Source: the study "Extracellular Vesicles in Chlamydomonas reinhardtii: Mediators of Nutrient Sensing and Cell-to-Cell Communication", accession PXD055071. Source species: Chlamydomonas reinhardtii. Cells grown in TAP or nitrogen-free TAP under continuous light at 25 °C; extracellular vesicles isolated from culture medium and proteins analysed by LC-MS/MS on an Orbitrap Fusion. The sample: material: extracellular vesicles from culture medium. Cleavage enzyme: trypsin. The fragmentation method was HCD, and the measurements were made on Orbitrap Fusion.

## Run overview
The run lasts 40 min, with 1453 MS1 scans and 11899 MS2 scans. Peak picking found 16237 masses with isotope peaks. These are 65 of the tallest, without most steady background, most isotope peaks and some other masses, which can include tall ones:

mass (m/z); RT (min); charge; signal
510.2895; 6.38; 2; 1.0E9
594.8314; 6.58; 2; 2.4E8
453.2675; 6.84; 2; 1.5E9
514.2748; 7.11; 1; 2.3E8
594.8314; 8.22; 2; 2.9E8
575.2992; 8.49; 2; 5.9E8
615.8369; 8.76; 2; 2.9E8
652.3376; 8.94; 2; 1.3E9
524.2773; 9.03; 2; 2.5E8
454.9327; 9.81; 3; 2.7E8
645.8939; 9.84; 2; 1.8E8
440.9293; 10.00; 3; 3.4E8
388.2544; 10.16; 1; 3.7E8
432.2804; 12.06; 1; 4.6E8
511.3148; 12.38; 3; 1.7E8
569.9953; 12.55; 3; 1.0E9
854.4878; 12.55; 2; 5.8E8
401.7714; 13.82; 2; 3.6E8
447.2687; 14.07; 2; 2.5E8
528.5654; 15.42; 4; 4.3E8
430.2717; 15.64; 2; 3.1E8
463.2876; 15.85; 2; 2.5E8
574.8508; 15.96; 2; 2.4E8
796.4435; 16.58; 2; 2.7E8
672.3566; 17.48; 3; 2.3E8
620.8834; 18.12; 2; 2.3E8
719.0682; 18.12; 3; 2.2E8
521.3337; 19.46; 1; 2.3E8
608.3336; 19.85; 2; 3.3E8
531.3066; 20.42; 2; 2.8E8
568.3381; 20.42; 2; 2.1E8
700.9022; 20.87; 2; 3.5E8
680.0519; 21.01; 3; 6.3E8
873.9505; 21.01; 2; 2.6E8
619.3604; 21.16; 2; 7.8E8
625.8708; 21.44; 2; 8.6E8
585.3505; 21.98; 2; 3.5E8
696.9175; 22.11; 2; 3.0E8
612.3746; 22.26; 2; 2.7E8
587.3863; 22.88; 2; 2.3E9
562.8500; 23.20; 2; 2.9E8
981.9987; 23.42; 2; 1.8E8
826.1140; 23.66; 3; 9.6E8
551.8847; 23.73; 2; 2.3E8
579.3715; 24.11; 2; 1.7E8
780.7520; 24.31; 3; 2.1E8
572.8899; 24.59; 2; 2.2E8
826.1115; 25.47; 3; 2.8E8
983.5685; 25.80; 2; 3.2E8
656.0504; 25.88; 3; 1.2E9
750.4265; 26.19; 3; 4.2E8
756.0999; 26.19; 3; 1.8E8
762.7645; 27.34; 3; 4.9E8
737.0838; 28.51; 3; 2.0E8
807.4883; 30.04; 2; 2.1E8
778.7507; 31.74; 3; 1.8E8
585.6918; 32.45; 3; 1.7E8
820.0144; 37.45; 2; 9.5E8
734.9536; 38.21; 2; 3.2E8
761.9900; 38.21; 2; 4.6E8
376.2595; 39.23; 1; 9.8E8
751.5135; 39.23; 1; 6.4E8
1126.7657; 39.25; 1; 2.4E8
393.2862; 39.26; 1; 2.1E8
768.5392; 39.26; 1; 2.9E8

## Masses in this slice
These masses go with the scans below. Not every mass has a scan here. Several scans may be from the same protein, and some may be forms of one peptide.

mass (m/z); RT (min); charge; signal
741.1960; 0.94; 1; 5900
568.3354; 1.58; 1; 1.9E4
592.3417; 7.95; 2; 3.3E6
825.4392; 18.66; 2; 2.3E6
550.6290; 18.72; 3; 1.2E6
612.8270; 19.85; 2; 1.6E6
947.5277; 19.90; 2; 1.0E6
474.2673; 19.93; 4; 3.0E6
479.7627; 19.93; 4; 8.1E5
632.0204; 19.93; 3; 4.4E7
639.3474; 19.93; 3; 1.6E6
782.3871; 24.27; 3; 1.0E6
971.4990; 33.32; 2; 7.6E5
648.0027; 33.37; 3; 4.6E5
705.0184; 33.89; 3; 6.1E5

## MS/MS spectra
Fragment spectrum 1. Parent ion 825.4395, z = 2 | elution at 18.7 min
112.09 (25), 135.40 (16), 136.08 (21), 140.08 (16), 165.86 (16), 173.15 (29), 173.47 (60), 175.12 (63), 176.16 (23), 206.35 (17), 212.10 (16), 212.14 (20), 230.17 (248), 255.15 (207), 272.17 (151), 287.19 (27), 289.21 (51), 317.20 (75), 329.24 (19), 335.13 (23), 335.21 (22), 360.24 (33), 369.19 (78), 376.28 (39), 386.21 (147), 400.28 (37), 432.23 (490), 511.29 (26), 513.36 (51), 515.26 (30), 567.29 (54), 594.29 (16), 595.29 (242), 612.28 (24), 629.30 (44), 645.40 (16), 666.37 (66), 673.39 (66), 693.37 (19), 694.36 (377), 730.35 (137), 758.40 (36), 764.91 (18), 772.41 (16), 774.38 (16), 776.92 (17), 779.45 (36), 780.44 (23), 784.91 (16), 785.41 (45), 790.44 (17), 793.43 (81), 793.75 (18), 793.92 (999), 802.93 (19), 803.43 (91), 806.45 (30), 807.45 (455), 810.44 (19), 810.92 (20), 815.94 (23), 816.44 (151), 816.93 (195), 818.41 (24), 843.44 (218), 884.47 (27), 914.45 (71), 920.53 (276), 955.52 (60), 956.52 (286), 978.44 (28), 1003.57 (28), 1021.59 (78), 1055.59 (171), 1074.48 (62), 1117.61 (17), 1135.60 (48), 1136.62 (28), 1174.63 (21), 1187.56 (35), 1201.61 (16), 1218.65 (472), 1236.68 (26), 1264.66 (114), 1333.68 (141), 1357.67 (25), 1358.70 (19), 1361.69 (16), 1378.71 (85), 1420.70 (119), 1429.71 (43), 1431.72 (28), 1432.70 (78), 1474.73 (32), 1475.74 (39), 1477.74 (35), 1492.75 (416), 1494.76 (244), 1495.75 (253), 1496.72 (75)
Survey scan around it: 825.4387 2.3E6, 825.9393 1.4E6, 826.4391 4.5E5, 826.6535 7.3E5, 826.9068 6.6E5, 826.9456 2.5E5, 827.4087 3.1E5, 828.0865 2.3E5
Matches:
1. [+229.1629]-SDYVIITNENPR [99%]
From: Mur ligase central domain-containing protein (CHLRE_12g519900v5, A0A2K3D404)
Assigned peaks: 432.23 = b2 | 1218.65 = y10 | 807.45 = b5 | 694.36 = b4 | 956.52 = y8 | 920.53 = b6 | 230.17 = cleaved tag | 595.29 = b3 | 843.44 = y7 | 255.15 = y2-NH3 | 816.93 = p-NH3(2+) | 1055.59 = y9 | 816.44 = p-H2O(2+) | 272.17 = y2 | 386.21 = y3 | 1333.68 = y11 | 730.35 = y6 | 1264.66 = b9 | 1378.71 = b10 | 369.19 = y3-NH3 | 317.20 = b1 | 175.12 = y1 | 567.29 = a3 | 289.21 = a1 | 629.30 = y5 | 779.45 = a5 | 515.26 = y4 | 1003.57 = b7-H2O | 112.09 = imm. R-NH3 | 612.28 = y5-NH3 | 136.08 = imm. Y | 1117.61 = b8-H2O | 1361.69 = b10-NH3 | 212.10 = int. NP
Likely co-fragmented peptide: [+229.1629]-GLLC[+57.0215]PNAPNM[+15.9949]YR (2+), giving 400.28 = b2 | 513.36 = b3 | 673.39 = b4 | 955.52 = b7 | 978.44 = y8

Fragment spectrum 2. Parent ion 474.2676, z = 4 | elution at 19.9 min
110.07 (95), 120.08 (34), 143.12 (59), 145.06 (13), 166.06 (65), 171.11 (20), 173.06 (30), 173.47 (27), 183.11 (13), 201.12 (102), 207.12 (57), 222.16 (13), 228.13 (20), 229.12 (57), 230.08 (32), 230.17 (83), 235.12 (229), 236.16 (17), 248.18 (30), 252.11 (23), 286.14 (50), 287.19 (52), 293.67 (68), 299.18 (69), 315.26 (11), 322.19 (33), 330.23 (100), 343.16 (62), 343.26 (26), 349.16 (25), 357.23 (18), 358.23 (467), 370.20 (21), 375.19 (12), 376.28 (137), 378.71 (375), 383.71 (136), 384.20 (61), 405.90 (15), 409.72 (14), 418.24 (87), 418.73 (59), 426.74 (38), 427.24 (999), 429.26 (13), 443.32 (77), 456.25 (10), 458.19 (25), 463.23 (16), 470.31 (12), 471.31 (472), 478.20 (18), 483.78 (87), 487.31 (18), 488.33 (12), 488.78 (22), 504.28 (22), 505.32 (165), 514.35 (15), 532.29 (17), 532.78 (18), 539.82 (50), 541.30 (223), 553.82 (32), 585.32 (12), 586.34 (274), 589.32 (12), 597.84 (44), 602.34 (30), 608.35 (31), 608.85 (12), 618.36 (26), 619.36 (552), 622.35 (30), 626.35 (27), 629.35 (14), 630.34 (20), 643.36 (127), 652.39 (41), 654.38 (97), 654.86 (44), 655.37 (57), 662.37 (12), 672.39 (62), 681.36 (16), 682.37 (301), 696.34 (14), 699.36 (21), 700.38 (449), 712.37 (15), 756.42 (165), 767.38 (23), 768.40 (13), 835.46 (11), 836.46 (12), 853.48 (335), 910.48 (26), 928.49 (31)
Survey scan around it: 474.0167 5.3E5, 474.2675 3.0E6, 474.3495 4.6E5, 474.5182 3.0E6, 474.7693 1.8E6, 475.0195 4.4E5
Matches:
1. [+229.1629]-GALDGGLDIPHNEK[+229.1629] [99%]
From: Large ribosomal subunit protein uL18 C-terminal eukaryotes domain-containing protein (CHLRE_14g621450v5, A8HP55)
Assigned peaks: 427.24 = y5(2+) | 619.36 = y3 | 471.31 = b3 | 358.23 = b2 | 700.38 = b6 | 378.71 = y4(2+) | 853.48 = y5 | 682.37 = b6-H2O | 586.34 = b4 | 235.12 = int. PH | 541.30 = y7(2+) | 756.42 = y4 | 505.32 = y2 | 376.28 = y1 | 643.36 = b5 | 201.12 = int. LD-CO | 330.23 = a2 | 110.07 = imm. H | 483.78 = y6(2+) | 418.24 = y5-H2O(2+) | 230.17 = cleaved tag | 443.32 = a3 | 672.39 = a6 | 343.16 = int. LDGG | 418.73 = y5-NH3(2+) | 143.12 = int. GL-CO | 229.12 = int. LD | 207.12 = int. PH-CO | 287.19 = b1 | 286.14 = int. LDG | 654.86 = y10(2+) | 597.84 = y8(2+) | 230.08 = int. DGG | 928.49 = b8 | 173.06 = int. DG | 602.34 = y3-NH3 | 626.35 = y9(2+) | 910.48 = b8-H2O | 349.16 = int. PHN | 252.11 = int. HN | 370.20 = y4-NH3(2+) | 228.13 = int. GGL | 171.11 = int. GL | 478.20 = int. PHNE | 532.78 = y7-NH3(2+) | 487.31 = y2-H2O | 532.29 = y7-H2O(2+) | 463.23 = int. DIPH | 712.37 = y11(2+) | 629.35 = b11-H2O(2+) | 145.06 = int. DG-CO | 836.46 = y5-NH3 | 589.32 = y8-NH3(2+) | 835.46 = y5-H2O

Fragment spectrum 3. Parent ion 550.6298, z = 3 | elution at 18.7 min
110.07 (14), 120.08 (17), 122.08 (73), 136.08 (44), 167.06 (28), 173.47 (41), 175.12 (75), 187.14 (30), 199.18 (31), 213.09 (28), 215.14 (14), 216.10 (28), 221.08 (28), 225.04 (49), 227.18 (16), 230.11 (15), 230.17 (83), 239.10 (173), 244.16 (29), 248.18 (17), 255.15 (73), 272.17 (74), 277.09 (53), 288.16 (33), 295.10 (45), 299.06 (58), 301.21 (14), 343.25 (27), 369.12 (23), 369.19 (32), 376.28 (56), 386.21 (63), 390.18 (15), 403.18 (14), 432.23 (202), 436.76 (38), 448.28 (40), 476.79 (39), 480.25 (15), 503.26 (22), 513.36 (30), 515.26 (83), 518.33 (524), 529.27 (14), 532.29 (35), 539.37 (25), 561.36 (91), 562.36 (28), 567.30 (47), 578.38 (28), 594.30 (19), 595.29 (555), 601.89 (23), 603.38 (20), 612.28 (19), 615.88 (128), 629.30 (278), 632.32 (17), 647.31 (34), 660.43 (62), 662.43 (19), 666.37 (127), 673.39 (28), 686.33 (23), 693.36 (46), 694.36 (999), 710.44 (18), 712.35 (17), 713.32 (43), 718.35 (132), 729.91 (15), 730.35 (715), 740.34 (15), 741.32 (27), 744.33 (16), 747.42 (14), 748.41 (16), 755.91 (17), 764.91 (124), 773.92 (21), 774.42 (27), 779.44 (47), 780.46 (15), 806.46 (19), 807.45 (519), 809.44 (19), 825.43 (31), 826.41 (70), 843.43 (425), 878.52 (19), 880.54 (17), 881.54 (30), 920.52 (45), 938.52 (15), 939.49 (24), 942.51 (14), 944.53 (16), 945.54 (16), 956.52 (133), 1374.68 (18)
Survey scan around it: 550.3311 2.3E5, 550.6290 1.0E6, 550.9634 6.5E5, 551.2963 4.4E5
The same neutral mass as scan 1, at another charge and at about the same time. The peaks in common include scan 1's y1, y2, y3, y4, y5, y6, y7 and y8.
Matches:
1. [+229.1629]-SDYVIITNENPR [99%]
From: Mur ligase central domain-containing protein (CHLRE_12g519900v5, A0A2K3D404)
Assigned peaks: 694.36 = b4 | 730.35 = y6 | 595.29 = b3 | 807.45 = b5 | 843.43 = y7 | 629.30 = y5 | 432.23 = b2 | 956.52 = y8 | 666.37 = a4 | 230.17 = cleaved tag | 515.26 = y4 | 175.12 = y1 | 272.17 = y2 | 255.15 = y2-NH3 | 826.41 = y7-NH3 | 386.21 = y3 | 567.30 = a3 | 920.52 = b6 | 136.08 = imm. Y | 713.32 = y6-NH3 | 369.19 = y3-NH3 | 825.43 = y7-H2O | 199.18 = int. II-CO | 187.14 = int. IT-CO | 216.10 = int. TN | 939.49 = y8-NH3 | 612.28 = y5-NH3 | 712.35 = y6-H2O | 227.18 = int. II | 215.14 = int. IT

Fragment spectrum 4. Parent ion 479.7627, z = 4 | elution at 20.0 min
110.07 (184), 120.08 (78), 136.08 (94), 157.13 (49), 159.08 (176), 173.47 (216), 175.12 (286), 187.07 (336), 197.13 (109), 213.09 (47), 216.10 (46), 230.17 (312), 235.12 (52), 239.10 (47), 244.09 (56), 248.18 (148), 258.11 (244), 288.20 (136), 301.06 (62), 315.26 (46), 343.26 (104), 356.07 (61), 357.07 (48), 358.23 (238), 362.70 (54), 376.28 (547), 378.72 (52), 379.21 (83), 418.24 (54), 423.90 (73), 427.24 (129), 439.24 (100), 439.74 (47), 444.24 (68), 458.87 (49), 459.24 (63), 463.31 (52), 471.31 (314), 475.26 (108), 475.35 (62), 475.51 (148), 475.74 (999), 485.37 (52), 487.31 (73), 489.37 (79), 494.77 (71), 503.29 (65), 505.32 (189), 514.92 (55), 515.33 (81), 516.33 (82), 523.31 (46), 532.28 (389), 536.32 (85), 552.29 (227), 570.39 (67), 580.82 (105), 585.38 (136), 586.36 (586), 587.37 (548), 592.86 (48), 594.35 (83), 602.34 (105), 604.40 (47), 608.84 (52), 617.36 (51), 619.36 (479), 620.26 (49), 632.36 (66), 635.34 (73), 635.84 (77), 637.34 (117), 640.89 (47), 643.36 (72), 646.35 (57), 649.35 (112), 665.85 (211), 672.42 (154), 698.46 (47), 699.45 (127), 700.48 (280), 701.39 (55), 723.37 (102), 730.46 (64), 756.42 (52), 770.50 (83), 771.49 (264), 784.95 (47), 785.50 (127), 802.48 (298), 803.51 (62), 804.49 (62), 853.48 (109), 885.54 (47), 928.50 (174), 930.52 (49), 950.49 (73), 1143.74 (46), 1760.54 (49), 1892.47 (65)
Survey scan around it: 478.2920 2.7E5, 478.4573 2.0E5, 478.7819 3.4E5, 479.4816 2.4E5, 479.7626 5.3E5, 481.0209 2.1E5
Against scan 2, the neutral mass is about 21.98 Da heavier. Shared peaks include scan 2's b5, y1, y2, y3, y4, y4(2+), y5 and y5(2+). Moved by the same mass, divided by the ion's charge: that scan's b8 to 950.49, y7(2+) to 552.29, y9(2+) to 637.34, y10(2+) to 665.85, y11(2+) to 723.37.
Matches:
1. [+229.1629]-GALDGGLDIPHNEK[+229.1629], carrying a sodium ion in place of a proton (+21.982 Da) at an undetermined site [90%]
From: Large ribosomal subunit protein uL18 C-terminal eukaryotes domain-containing protein (CHLRE_14g621450v5, A8HP55)
Assigned peaks: 376.28 = y1 | 619.36 = y3 | 471.31 = b3 | 230.17 = cleaved tag | 358.23 = b2 | 552.29 = y7(2+) | 665.85 = y10(2+) | 505.32 = y2 | 110.07 = imm. H | 475.51 = p-NH3(4+) | 427.24 = y5(2+) | 637.34 = y9(2+) | 649.35 = b11(2+) | 853.48 = y5 | 475.26 = p-H2O(4+) | 602.34 = y3-NH3 | 723.37 = y11(2+) | 487.31 = y2-H2O | 950.49 = b8 | 643.36 = b5 | 444.24 = y10(3+) | 418.24 = y5-H2O(2+) | 378.72 = y4(2+) | 756.42 = y4

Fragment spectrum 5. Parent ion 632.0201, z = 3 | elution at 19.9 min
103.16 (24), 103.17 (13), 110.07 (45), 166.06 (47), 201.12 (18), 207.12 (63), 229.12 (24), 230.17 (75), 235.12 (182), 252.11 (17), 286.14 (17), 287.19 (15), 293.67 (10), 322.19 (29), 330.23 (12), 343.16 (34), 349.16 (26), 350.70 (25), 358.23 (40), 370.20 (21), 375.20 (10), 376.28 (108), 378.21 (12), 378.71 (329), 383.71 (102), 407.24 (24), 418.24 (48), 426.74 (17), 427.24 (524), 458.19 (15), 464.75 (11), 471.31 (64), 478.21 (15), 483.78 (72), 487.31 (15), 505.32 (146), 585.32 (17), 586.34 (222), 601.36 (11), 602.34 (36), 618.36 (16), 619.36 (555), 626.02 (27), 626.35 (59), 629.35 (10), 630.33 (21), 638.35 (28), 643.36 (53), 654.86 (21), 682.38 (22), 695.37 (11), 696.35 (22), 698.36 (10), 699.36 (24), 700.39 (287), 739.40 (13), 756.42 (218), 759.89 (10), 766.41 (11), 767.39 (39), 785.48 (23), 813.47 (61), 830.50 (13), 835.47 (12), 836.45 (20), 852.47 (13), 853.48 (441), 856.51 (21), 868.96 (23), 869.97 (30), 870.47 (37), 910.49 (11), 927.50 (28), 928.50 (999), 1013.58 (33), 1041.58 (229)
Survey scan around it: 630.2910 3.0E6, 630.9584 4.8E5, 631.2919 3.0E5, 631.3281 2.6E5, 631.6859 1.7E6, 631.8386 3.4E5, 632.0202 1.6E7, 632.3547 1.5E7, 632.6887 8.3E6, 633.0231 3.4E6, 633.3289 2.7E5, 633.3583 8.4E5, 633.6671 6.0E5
The same neutral mass as scan 2, at another charge and at about the same time. Recurring here: scan 2's y3, y4, y4(2+), y5, y5(2+), y6(2+), y9(2+) and y10(2+).
Matches:
1. [+229.1629]-GALDGGLDIPHNEK[+229.1629] [99%]
From: Large ribosomal subunit protein uL18 C-terminal eukaryotes domain-containing protein (CHLRE_14g621450v5, A8HP55)
Assigned peaks: 928.50 = b8 | 619.36 = y3 | 427.24 = y5(2+) | 853.48 = y5 | 378.71 = y4(2+) | 700.39 = b6 | 1041.58 = b9 | 586.34 = b4 | 756.42 = y4 | 235.12 = int. PH | 505.32 = y2 | 376.28 = y1 | 230.17 = cleaved tag | 483.78 = y6(2+) | 471.31 = b3 | 207.12 = int. PH-CO | 813.47 = b7 | 626.35 = y9(2+) | 643.36 = b5 | 418.24 = y5-H2O(2+) | 110.07 = imm. H | 358.23 = b2 | 602.34 = y3-NH3 | 343.16 = int. LDGG | 1013.58 = a9 | 638.35 = b11(2+) | 626.02 = p-H2O(3+) | 349.16 = int. PHN | 229.12 = int. LD | 785.48 = a7 | 682.38 = b6-H2O | 370.20 = y4-NH3(2+) | 654.86 = y10(2+) | 836.45 = y5-NH3 | 201.12 = int. LD-CO | 286.14 = int. LDG | 252.11 = int. HN | 478.21 = int. PHNE | 287.19 = b1 | 487.31 = y2-H2O | 739.40 = y4-NH3 | 835.47 = y5-H2O | 330.23 = a2 | 910.49 = b8-H2O | 695.37 = b12(2+) | 601.36 = y3-H2O | 759.89 = b13(2+) | 629.35 = b11-H2O(2+)

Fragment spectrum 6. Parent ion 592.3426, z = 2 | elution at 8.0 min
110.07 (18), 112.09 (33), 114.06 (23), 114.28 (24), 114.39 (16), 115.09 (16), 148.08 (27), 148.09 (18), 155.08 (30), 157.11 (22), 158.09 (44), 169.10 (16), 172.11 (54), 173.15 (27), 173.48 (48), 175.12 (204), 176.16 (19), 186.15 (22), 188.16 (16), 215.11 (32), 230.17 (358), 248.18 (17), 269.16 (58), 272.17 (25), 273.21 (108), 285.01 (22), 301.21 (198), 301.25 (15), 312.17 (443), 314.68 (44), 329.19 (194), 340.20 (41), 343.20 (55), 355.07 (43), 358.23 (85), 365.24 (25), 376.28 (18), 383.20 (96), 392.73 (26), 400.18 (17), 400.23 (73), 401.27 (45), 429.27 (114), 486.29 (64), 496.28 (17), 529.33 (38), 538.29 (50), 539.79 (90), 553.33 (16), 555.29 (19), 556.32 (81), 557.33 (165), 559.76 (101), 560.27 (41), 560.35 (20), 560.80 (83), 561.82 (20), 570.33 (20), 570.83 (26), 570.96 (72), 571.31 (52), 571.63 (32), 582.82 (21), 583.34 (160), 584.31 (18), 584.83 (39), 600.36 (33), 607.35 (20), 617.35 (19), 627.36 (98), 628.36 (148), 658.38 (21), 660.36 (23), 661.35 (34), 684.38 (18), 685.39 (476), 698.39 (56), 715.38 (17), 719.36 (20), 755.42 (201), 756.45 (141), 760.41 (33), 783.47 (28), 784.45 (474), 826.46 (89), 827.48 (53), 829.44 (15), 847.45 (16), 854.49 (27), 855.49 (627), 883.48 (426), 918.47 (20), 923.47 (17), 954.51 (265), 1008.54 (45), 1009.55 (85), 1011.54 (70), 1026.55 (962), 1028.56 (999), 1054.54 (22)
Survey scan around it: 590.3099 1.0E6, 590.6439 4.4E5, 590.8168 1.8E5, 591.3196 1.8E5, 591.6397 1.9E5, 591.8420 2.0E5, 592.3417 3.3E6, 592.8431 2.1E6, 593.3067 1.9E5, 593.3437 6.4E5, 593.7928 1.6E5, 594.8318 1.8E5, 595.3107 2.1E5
Matches:
1. [+229.1629]-AGAGAAGVAPGR [99%]
From: Pherophorin domain-containing protein (CHLRE_11g482952v5, A0A2K3D8W3)
Assigned peaks: 855.49 = b9 | 685.39 = b7 | 784.45 = b8 | 312.17 = y3-NH3 | 883.48 = y11 | 230.17 = cleaved tag | 175.12 = y1 | 755.42 = y9 | 301.21 = b1 | 329.19 = y3 | 557.33 = b5 | 583.34 = p-H2O(2+) | 628.36 = b6 | 429.27 = b3 | 273.21 = a1 | 627.36 = y7 | 383.20 = y4-NH3 | 826.46 = y10 | 358.23 = b2 | 556.32 = y6 | 400.23 = y4 | 486.29 = b4 | 401.27 = a3 | 158.09 = y1-NH3 | 529.33 = a5 | 112.09 = imm. R-NH3 | 215.11 = y2-NH3 | 155.08 = int. PG | 157.11 = y1-H2O | 169.10 = int. AP

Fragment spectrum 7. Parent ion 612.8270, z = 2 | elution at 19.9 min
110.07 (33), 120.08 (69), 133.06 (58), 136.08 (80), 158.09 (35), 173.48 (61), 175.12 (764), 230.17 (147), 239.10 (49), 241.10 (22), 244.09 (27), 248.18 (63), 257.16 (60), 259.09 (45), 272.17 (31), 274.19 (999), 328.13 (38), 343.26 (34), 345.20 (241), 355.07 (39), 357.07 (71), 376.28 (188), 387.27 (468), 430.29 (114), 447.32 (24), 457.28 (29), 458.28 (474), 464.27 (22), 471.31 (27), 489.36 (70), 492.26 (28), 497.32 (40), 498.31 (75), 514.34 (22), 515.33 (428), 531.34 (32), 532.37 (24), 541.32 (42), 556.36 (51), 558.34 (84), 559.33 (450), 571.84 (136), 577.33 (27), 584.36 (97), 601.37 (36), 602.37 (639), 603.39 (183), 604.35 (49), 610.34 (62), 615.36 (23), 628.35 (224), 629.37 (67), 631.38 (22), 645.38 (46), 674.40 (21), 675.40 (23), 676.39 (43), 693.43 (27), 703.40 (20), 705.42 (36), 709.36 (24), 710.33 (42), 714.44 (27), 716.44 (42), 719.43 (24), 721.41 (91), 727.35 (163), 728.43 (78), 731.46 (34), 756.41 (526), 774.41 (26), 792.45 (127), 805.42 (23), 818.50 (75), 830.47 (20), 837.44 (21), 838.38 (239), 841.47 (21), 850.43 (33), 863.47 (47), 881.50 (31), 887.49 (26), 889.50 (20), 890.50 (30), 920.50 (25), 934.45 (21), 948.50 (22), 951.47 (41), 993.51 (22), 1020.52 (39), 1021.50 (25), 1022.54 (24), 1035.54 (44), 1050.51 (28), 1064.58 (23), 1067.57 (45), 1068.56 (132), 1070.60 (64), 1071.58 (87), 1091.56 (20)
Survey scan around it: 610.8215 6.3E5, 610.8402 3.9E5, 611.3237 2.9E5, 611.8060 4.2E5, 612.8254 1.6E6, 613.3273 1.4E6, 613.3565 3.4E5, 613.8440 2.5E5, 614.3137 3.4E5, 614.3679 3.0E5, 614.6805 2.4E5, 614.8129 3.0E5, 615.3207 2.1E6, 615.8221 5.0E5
Matches:
1. [+229.1629]-DITC[+47.9847]QIVR [90%]
From: Large ribosomal subunit protein uL18 C-terminal eukaryotes domain-containing protein (CHLRE_14g621450v5, A8HP55)
Assigned peaks: 274.19 = y2 | 175.12 = y1 | 458.28 = b2 | 387.27 = y3 | 559.33 = b3 | 515.33 = y4 | 345.20 = b1 | 838.38 = b5 | 230.17 = cleaved tag | 430.29 = a2 | 498.31 = y4-NH3 | 257.16 = y2-NH3 | 541.32 = b3-H2O | 710.33 = b4 | 951.47 = b6 | 497.32 = y4-H2O | 158.09 = y1-NH3 | 531.34 = a3

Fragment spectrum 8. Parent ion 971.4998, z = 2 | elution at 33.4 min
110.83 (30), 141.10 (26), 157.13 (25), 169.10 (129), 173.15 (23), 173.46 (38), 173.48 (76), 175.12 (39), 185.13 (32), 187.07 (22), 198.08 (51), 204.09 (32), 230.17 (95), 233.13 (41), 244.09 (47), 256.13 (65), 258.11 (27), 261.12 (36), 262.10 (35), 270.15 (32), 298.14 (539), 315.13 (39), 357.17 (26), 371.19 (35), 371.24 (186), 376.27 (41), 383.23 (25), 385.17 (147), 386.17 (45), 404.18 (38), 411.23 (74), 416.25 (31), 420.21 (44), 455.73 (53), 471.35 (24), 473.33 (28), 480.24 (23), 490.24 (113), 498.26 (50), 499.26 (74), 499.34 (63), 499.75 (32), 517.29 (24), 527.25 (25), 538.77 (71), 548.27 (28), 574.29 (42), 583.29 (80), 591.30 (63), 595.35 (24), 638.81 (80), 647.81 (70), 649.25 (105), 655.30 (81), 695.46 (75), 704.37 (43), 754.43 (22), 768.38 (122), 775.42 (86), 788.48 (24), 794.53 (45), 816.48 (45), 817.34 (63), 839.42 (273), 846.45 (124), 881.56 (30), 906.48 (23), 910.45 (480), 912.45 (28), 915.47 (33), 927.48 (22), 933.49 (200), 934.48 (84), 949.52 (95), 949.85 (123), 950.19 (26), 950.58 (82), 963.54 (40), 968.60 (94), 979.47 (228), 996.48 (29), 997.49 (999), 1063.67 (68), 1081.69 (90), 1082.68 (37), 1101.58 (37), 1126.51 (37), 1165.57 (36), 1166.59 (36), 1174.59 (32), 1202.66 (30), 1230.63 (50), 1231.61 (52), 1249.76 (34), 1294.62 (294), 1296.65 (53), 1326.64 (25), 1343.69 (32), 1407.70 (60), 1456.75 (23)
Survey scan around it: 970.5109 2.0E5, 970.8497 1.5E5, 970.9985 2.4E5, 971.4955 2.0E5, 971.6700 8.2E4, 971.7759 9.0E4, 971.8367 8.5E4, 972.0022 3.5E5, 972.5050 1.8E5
Matches:
1. [+229.1629]-WTVSLFSYNEDPVR [90%]
From: C-type lectin domain-containing protein (CHLRE_03g155750v5, A0A2K3DW02)
Assigned peaks: 371.24 = y3 | 230.17 = cleaved tag | 655.30 = y11-NH3(2+) | 1407.70 = y12-H2O | 816.48 = b5 | 963.54 = b6 | 175.12 = y1 | 1126.51 = y9 | 416.25 = b1 | 1326.64 = y11 | 517.29 = b2 | 1456.75 = b10

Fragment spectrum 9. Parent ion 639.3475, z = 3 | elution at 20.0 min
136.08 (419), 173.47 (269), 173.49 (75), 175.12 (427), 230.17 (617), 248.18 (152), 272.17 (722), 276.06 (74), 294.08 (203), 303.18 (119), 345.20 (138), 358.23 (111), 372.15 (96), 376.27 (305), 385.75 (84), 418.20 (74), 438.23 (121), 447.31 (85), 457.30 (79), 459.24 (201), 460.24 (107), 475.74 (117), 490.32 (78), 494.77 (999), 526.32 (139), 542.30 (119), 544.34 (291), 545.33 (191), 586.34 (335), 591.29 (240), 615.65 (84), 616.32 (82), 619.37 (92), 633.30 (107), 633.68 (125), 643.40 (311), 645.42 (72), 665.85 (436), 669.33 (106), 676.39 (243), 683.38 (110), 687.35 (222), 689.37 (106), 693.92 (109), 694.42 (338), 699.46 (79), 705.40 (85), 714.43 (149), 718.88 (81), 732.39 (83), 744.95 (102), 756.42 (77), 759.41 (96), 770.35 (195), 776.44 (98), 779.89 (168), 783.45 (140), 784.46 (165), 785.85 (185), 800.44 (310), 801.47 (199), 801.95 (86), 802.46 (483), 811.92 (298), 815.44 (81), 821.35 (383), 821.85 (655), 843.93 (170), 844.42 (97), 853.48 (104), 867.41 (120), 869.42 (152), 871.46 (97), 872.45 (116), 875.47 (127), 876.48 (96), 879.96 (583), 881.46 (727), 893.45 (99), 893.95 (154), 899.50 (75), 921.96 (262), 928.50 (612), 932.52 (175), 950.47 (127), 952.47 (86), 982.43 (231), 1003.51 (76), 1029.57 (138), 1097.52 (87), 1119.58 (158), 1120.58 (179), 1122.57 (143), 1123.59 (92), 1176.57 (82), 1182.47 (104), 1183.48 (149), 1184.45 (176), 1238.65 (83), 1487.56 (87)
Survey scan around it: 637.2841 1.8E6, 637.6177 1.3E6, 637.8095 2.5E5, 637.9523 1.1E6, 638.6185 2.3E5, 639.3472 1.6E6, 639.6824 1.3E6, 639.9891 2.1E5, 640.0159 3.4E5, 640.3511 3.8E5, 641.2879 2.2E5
Same neutral mass and time as scan 4, whose b2, b8, y3, y4, y5 and y10(2+) recur. So this is probably the same peptide, although on its own this scan gives no match.
Matches: not identified

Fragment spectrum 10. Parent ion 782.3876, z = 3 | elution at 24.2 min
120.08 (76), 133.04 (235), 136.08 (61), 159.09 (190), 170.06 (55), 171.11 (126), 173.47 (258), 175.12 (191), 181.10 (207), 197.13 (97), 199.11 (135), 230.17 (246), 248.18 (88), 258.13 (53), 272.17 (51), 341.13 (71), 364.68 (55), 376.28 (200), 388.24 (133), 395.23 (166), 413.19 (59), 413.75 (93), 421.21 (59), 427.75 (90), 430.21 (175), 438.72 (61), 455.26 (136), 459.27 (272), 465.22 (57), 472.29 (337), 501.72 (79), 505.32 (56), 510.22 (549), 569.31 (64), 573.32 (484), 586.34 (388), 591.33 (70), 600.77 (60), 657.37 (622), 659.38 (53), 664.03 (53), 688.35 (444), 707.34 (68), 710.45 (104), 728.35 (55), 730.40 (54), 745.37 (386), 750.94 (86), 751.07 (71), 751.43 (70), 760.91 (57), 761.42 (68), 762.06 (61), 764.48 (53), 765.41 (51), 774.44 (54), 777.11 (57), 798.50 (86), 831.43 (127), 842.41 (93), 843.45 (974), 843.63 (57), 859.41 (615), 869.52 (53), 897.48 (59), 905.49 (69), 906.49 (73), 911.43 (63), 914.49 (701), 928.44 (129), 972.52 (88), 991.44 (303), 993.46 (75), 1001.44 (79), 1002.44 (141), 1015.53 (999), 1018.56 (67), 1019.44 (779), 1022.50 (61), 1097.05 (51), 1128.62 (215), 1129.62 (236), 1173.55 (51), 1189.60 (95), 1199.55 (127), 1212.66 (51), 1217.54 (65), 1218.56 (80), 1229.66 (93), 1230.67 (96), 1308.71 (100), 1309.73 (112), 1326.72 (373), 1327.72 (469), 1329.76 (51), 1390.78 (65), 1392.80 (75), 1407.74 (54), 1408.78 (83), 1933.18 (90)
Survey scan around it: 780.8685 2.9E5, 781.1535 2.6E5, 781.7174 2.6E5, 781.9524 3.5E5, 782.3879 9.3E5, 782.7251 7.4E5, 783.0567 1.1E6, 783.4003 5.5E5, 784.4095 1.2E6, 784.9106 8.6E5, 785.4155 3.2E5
Matches:
1. [+229.1629]-GTANN[+0.9840]GNC[+57.0215]PTLTAWANPVTR [99%]
From: C-type lectin domain-containing protein (CHLRE_03g155750v5, A0A2K3DW02)
Assigned peaks: 1015.53 = y9 | 843.45 = y7 | 1019.44 = b8 | 914.49 = y8 | 657.37 = y6 | 859.41 = b7 | 573.32 = b4 | 1327.72 = y12 isotope | 688.35 = b5 | 586.34 = y5 | 745.37 = b6 | 1326.72 = y12 | 472.29 = y4 | 991.44 = a8 | 459.27 = b3 | 230.17 = cleaved tag | 1129.62 = y10 isotope | 133.04 = imm. C(cam) | 1128.62 = y10 | 181.10 = int. PT-H2O | 175.12 = y1 | 159.09 = imm. W | 430.21 = int. TAWA | 455.26 = y4-NH3 | 199.11 = int. PT | 388.24 = b2 | 171.11 = int. PT-CO | 1308.71 = y12-H2O | 197.13 = int. PV | 1230.67 = y11 isotope | 1229.66 = y11 | 1001.44 = b8-H2O | 1217.54 = b10 | 728.35 = b6-NH3 | 258.13 = int. AW

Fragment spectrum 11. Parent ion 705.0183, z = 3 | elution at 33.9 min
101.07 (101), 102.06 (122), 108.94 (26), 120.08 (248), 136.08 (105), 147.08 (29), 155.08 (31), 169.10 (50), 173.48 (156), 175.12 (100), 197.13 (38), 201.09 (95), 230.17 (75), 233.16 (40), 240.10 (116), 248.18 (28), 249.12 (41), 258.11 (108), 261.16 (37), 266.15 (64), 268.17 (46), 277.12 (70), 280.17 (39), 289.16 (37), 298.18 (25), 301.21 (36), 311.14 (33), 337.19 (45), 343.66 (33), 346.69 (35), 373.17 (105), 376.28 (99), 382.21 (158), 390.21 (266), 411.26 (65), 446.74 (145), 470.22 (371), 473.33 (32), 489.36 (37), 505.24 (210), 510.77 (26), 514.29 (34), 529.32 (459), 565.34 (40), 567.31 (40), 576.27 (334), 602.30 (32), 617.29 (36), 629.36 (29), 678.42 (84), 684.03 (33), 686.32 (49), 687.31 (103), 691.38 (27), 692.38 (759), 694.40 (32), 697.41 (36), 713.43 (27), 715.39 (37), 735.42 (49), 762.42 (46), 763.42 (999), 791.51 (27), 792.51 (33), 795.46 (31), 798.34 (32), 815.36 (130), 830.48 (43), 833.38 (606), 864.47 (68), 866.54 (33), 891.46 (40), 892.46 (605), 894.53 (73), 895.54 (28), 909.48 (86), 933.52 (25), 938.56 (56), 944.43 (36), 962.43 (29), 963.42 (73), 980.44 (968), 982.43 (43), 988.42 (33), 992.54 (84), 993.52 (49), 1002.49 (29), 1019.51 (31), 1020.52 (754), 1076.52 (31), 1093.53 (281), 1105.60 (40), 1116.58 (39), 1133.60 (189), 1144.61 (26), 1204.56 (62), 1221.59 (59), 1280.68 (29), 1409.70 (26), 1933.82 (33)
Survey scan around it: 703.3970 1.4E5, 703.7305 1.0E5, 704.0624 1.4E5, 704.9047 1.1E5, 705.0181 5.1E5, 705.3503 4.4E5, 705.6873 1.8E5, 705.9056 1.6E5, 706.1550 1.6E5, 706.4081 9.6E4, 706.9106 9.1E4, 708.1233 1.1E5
Matches:
1. [+229.1629]-ALDYAEQLFEQADTNR [99%]
From: NADH:ubiquinone reductase (non-electrogenic) (CHLRE_19g750547v5, A0A2K3CNE3)
Assigned peaks: 763.42 = b5 | 980.44 = y8 | 692.38 = b4 | 1020.52 = b7 | 833.38 = y7 | 892.46 = b6 | 529.32 = b3 | 576.27 = y5 | 1093.53 = y9 | 390.21 = y3 | 120.08 = imm. F | 505.24 = y4 | 1133.60 = b8 | 815.36 = y7-H2O | 102.06 = imm. E | 240.10 = int. EQ-H2O | 258.11 = int. EQ | 136.08 = imm. Y | 687.31 = y6-NH3 | 101.07 = imm. Q | 175.12 = y1 | 201.09 = int. AE | 230.17 = cleaved tag | 963.42 = y8-NH3 | 277.12 = int. FE | 864.47 = a6 | 1204.56 = y10-NH3 | 1221.59 = y10 | 735.42 = a5 | 686.32 = y6-H2O | 249.12 = int. FE-CO | 1105.60 = a8 | 233.16 = int. LF-CO | 1116.58 = b8-NH3 | 289.16 = y2 | 261.16 = int. LF | 301.21 = b1 | 343.66 = y6-H2O(2+) | 602.30 = y10-H2O(2+) | 1280.68 = b9 | 962.43 = y8-H2O

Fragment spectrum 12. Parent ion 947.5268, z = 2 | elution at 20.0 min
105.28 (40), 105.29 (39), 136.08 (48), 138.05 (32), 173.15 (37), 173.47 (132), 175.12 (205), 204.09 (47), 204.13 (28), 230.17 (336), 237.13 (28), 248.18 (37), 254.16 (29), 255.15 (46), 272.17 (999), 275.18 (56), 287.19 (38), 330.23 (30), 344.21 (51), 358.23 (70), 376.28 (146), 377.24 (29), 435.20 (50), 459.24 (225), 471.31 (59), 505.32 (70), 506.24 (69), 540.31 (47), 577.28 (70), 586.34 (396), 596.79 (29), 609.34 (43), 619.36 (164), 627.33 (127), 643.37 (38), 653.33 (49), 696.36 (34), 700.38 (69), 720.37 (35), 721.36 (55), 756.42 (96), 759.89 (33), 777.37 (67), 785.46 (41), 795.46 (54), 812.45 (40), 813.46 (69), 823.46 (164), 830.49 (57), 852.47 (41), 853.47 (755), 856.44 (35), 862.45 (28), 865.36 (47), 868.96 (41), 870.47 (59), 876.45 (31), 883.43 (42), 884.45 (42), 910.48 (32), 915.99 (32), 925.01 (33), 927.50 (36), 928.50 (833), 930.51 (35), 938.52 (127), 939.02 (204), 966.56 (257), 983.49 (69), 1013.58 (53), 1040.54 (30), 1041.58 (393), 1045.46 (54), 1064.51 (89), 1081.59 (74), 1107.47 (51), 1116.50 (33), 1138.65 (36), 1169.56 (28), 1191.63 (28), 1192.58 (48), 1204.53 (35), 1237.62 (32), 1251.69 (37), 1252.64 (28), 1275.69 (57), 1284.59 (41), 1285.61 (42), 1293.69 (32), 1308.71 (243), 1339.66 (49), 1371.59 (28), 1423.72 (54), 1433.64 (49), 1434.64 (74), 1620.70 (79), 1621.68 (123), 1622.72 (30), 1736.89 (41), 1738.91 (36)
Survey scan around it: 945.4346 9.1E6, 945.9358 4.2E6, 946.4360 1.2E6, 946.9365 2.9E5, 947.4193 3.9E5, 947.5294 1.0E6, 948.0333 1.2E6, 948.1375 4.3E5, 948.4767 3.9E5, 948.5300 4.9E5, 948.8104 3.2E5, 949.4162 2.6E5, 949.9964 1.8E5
Same neutral mass as scan 5, in a different charge state and at about the same time. Shared peaks include scan 5's b8, b9, b13(2+), y1, y2, y3, y4 and y5.
Matches:
1. [+229.1629]-GALDGGLDIPHNEK[+229.1629] [99%]
From: Large ribosomal subunit protein uL18 C-terminal eukaryotes domain-containing protein (CHLRE_14g621450v5, A8HP55)
Assigned peaks: 928.50 = b8 | 853.47 = y5 | 586.34 = b4 | 1041.58 = b9 | 230.17 = cleaved tag | 966.56 = y6 | 1308.71 = y10 | 939.02 = p-NH3(2+) | 619.36 = y3 | 376.28 = y1 | 938.52 = p-H2O(2+) | 756.42 = y4 | 1081.59 = y7 | 358.23 = b2 | 505.32 = y2 | 813.46 = b7 | 700.38 = b6 | 471.31 = b3 | 1275.69 = b11 | 795.46 = b7-H2O | 1423.72 = y11 | 1013.58 = a9 | 643.37 = b5 | 287.19 = b1 | 1251.69 = y9 | 759.89 = b13(2+) | 910.48 = b8-H2O | 330.23 = a2

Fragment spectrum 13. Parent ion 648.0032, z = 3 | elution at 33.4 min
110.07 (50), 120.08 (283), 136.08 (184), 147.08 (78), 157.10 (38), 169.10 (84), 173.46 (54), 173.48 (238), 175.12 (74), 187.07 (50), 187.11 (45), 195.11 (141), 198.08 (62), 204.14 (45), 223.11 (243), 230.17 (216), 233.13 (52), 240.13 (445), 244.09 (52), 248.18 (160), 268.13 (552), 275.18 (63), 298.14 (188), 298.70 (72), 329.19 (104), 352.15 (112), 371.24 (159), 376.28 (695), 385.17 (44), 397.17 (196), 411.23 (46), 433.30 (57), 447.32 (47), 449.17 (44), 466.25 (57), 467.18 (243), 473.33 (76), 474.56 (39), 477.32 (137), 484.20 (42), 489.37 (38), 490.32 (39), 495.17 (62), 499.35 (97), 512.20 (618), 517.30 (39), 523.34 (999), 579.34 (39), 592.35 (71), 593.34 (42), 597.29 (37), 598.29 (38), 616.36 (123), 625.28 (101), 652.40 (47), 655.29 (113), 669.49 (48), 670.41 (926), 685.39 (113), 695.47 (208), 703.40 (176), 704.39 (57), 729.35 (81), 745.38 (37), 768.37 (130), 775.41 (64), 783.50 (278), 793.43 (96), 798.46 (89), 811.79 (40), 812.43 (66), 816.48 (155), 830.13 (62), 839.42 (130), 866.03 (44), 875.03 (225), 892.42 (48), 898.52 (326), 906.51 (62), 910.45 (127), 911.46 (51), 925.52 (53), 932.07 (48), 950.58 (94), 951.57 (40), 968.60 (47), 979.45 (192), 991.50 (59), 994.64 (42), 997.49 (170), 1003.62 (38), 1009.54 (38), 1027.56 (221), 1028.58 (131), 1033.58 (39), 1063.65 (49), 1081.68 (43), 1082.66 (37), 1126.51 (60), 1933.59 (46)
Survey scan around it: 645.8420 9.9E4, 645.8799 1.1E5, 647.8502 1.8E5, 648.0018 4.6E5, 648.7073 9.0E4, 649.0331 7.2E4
Same neutral mass as scan 8, at another charge and at about the same time. The peaks in common include that scan's b2, b5, y1, y3 and y9.
Matches:
1. [+229.1629]-WTVSLFSYNEDPVR [90%]
From: C-type lectin domain-containing protein (CHLRE_03g155750v5, A0A2K3DW02)
Assigned peaks: 120.08 = imm. F | 230.17 = cleaved tag | 979.45 = y8 | 136.08 = imm. Y | 703.40 = b4 | 371.24 = y3 | 816.48 = b5 | 616.36 = b3 | 685.39 = b4-H2O | 798.46 = b5-H2O | 729.35 = y6 | 175.12 = y1 | 1126.51 = y9 | 892.42 = y7 | 517.30 = b2 | 598.29 = y5-NH3

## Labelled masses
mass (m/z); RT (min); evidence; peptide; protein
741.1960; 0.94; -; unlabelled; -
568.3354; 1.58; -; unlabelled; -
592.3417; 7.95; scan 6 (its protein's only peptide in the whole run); [+229.1629]-AGAGAAGVAPGR; Pherophorin domain-containing protein (A0A2K3D8W3) (rests on one peptide)
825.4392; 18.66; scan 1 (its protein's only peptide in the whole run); [+229.1629]-SDYVIITNENPR; Mur ligase central domain-containing protein (A0A2K3D404) (rests on one peptide)
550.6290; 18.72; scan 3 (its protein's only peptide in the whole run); [+229.1629]-SDYVIITNENPR; Mur ligase central domain-containing protein (A0A2K3D404) (rests on one peptide)
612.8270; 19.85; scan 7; [+229.1629]-DITC[+47.9847]QIVR; Large ribosomal subunit protein uL18 C-terminal eukaryotes domain-containing protein (A8HP55)
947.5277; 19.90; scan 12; [+229.1629]-GALDGGLDIPHNEK[+229.1629]; Large ribosomal subunit protein uL18 C-terminal eukaryotes domain-containing protein (A8HP55)
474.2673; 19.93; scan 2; [+229.1629]-GALDGGLDIPHNEK[+229.1629]; Large ribosomal subunit protein uL18 C-terminal eukaryotes domain-containing protein (A8HP55)
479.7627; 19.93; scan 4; [+229.1629]-GALDGGLDIPHNEK[+229.1629] with a sodium ion in place of a proton (+21.982 Da) (unlocalised); Large ribosomal subunit protein uL18 C-terminal eukaryotes domain-containing protein (A8HP55)
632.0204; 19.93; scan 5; [+229.1629]-GALDGGLDIPHNEK[+229.1629]; Large ribosomal subunit protein uL18 C-terminal eukaryotes domain-containing protein (A8HP55)
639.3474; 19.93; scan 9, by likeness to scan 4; [+229.1629]-GALDGGLDIPHNEK[+229.1629], carrying a sodium ion in place of a proton (+21.982 Da) at an undetermined site; Large ribosomal subunit protein uL18 C-terminal eukaryotes domain-containing protein (A8HP55)
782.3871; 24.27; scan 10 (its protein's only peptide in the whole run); [+229.1629]-GTANN[+0.9840]GNC[+57.0215]PTLTAWANPVTR; C-type lectin domain-containing protein (A0A2K3DW02) (rests on one peptide)
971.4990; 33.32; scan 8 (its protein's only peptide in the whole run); [+229.1629]-WTVSLFSYNEDPVR; C-type lectin domain-containing protein (A0A2K3DW02) (rests on one peptide)
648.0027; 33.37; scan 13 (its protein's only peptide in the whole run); [+229.1629]-WTVSLFSYNEDPVR; C-type lectin domain-containing protein (A0A2K3DW02) (rests on one peptide)
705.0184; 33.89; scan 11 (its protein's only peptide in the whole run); [+229.1629]-ALDYAEQLFEQADTNR; NADH:ubiquinone reductase (non-electrogenic) (A0A2K3CNE3) (rests on one peptide)

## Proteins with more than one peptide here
- Scans 2, 4, 5, 7 and 12: 2 peptides of Large ribosomal subunit protein uL18 C-terminal eukaryotes domain-containing protein (CHLRE_14g621450v5, A8HP55). These scans cover residues 59-66 and 165-178 of its 293 residues.
- Scans 8, 10 and 13: 2 peptides of C-type lectin domain-containing protein (CHLRE_03g155750v5, A0A2K3DW02). These scans cover residues 67-80 and 176-195 of its 629 residues.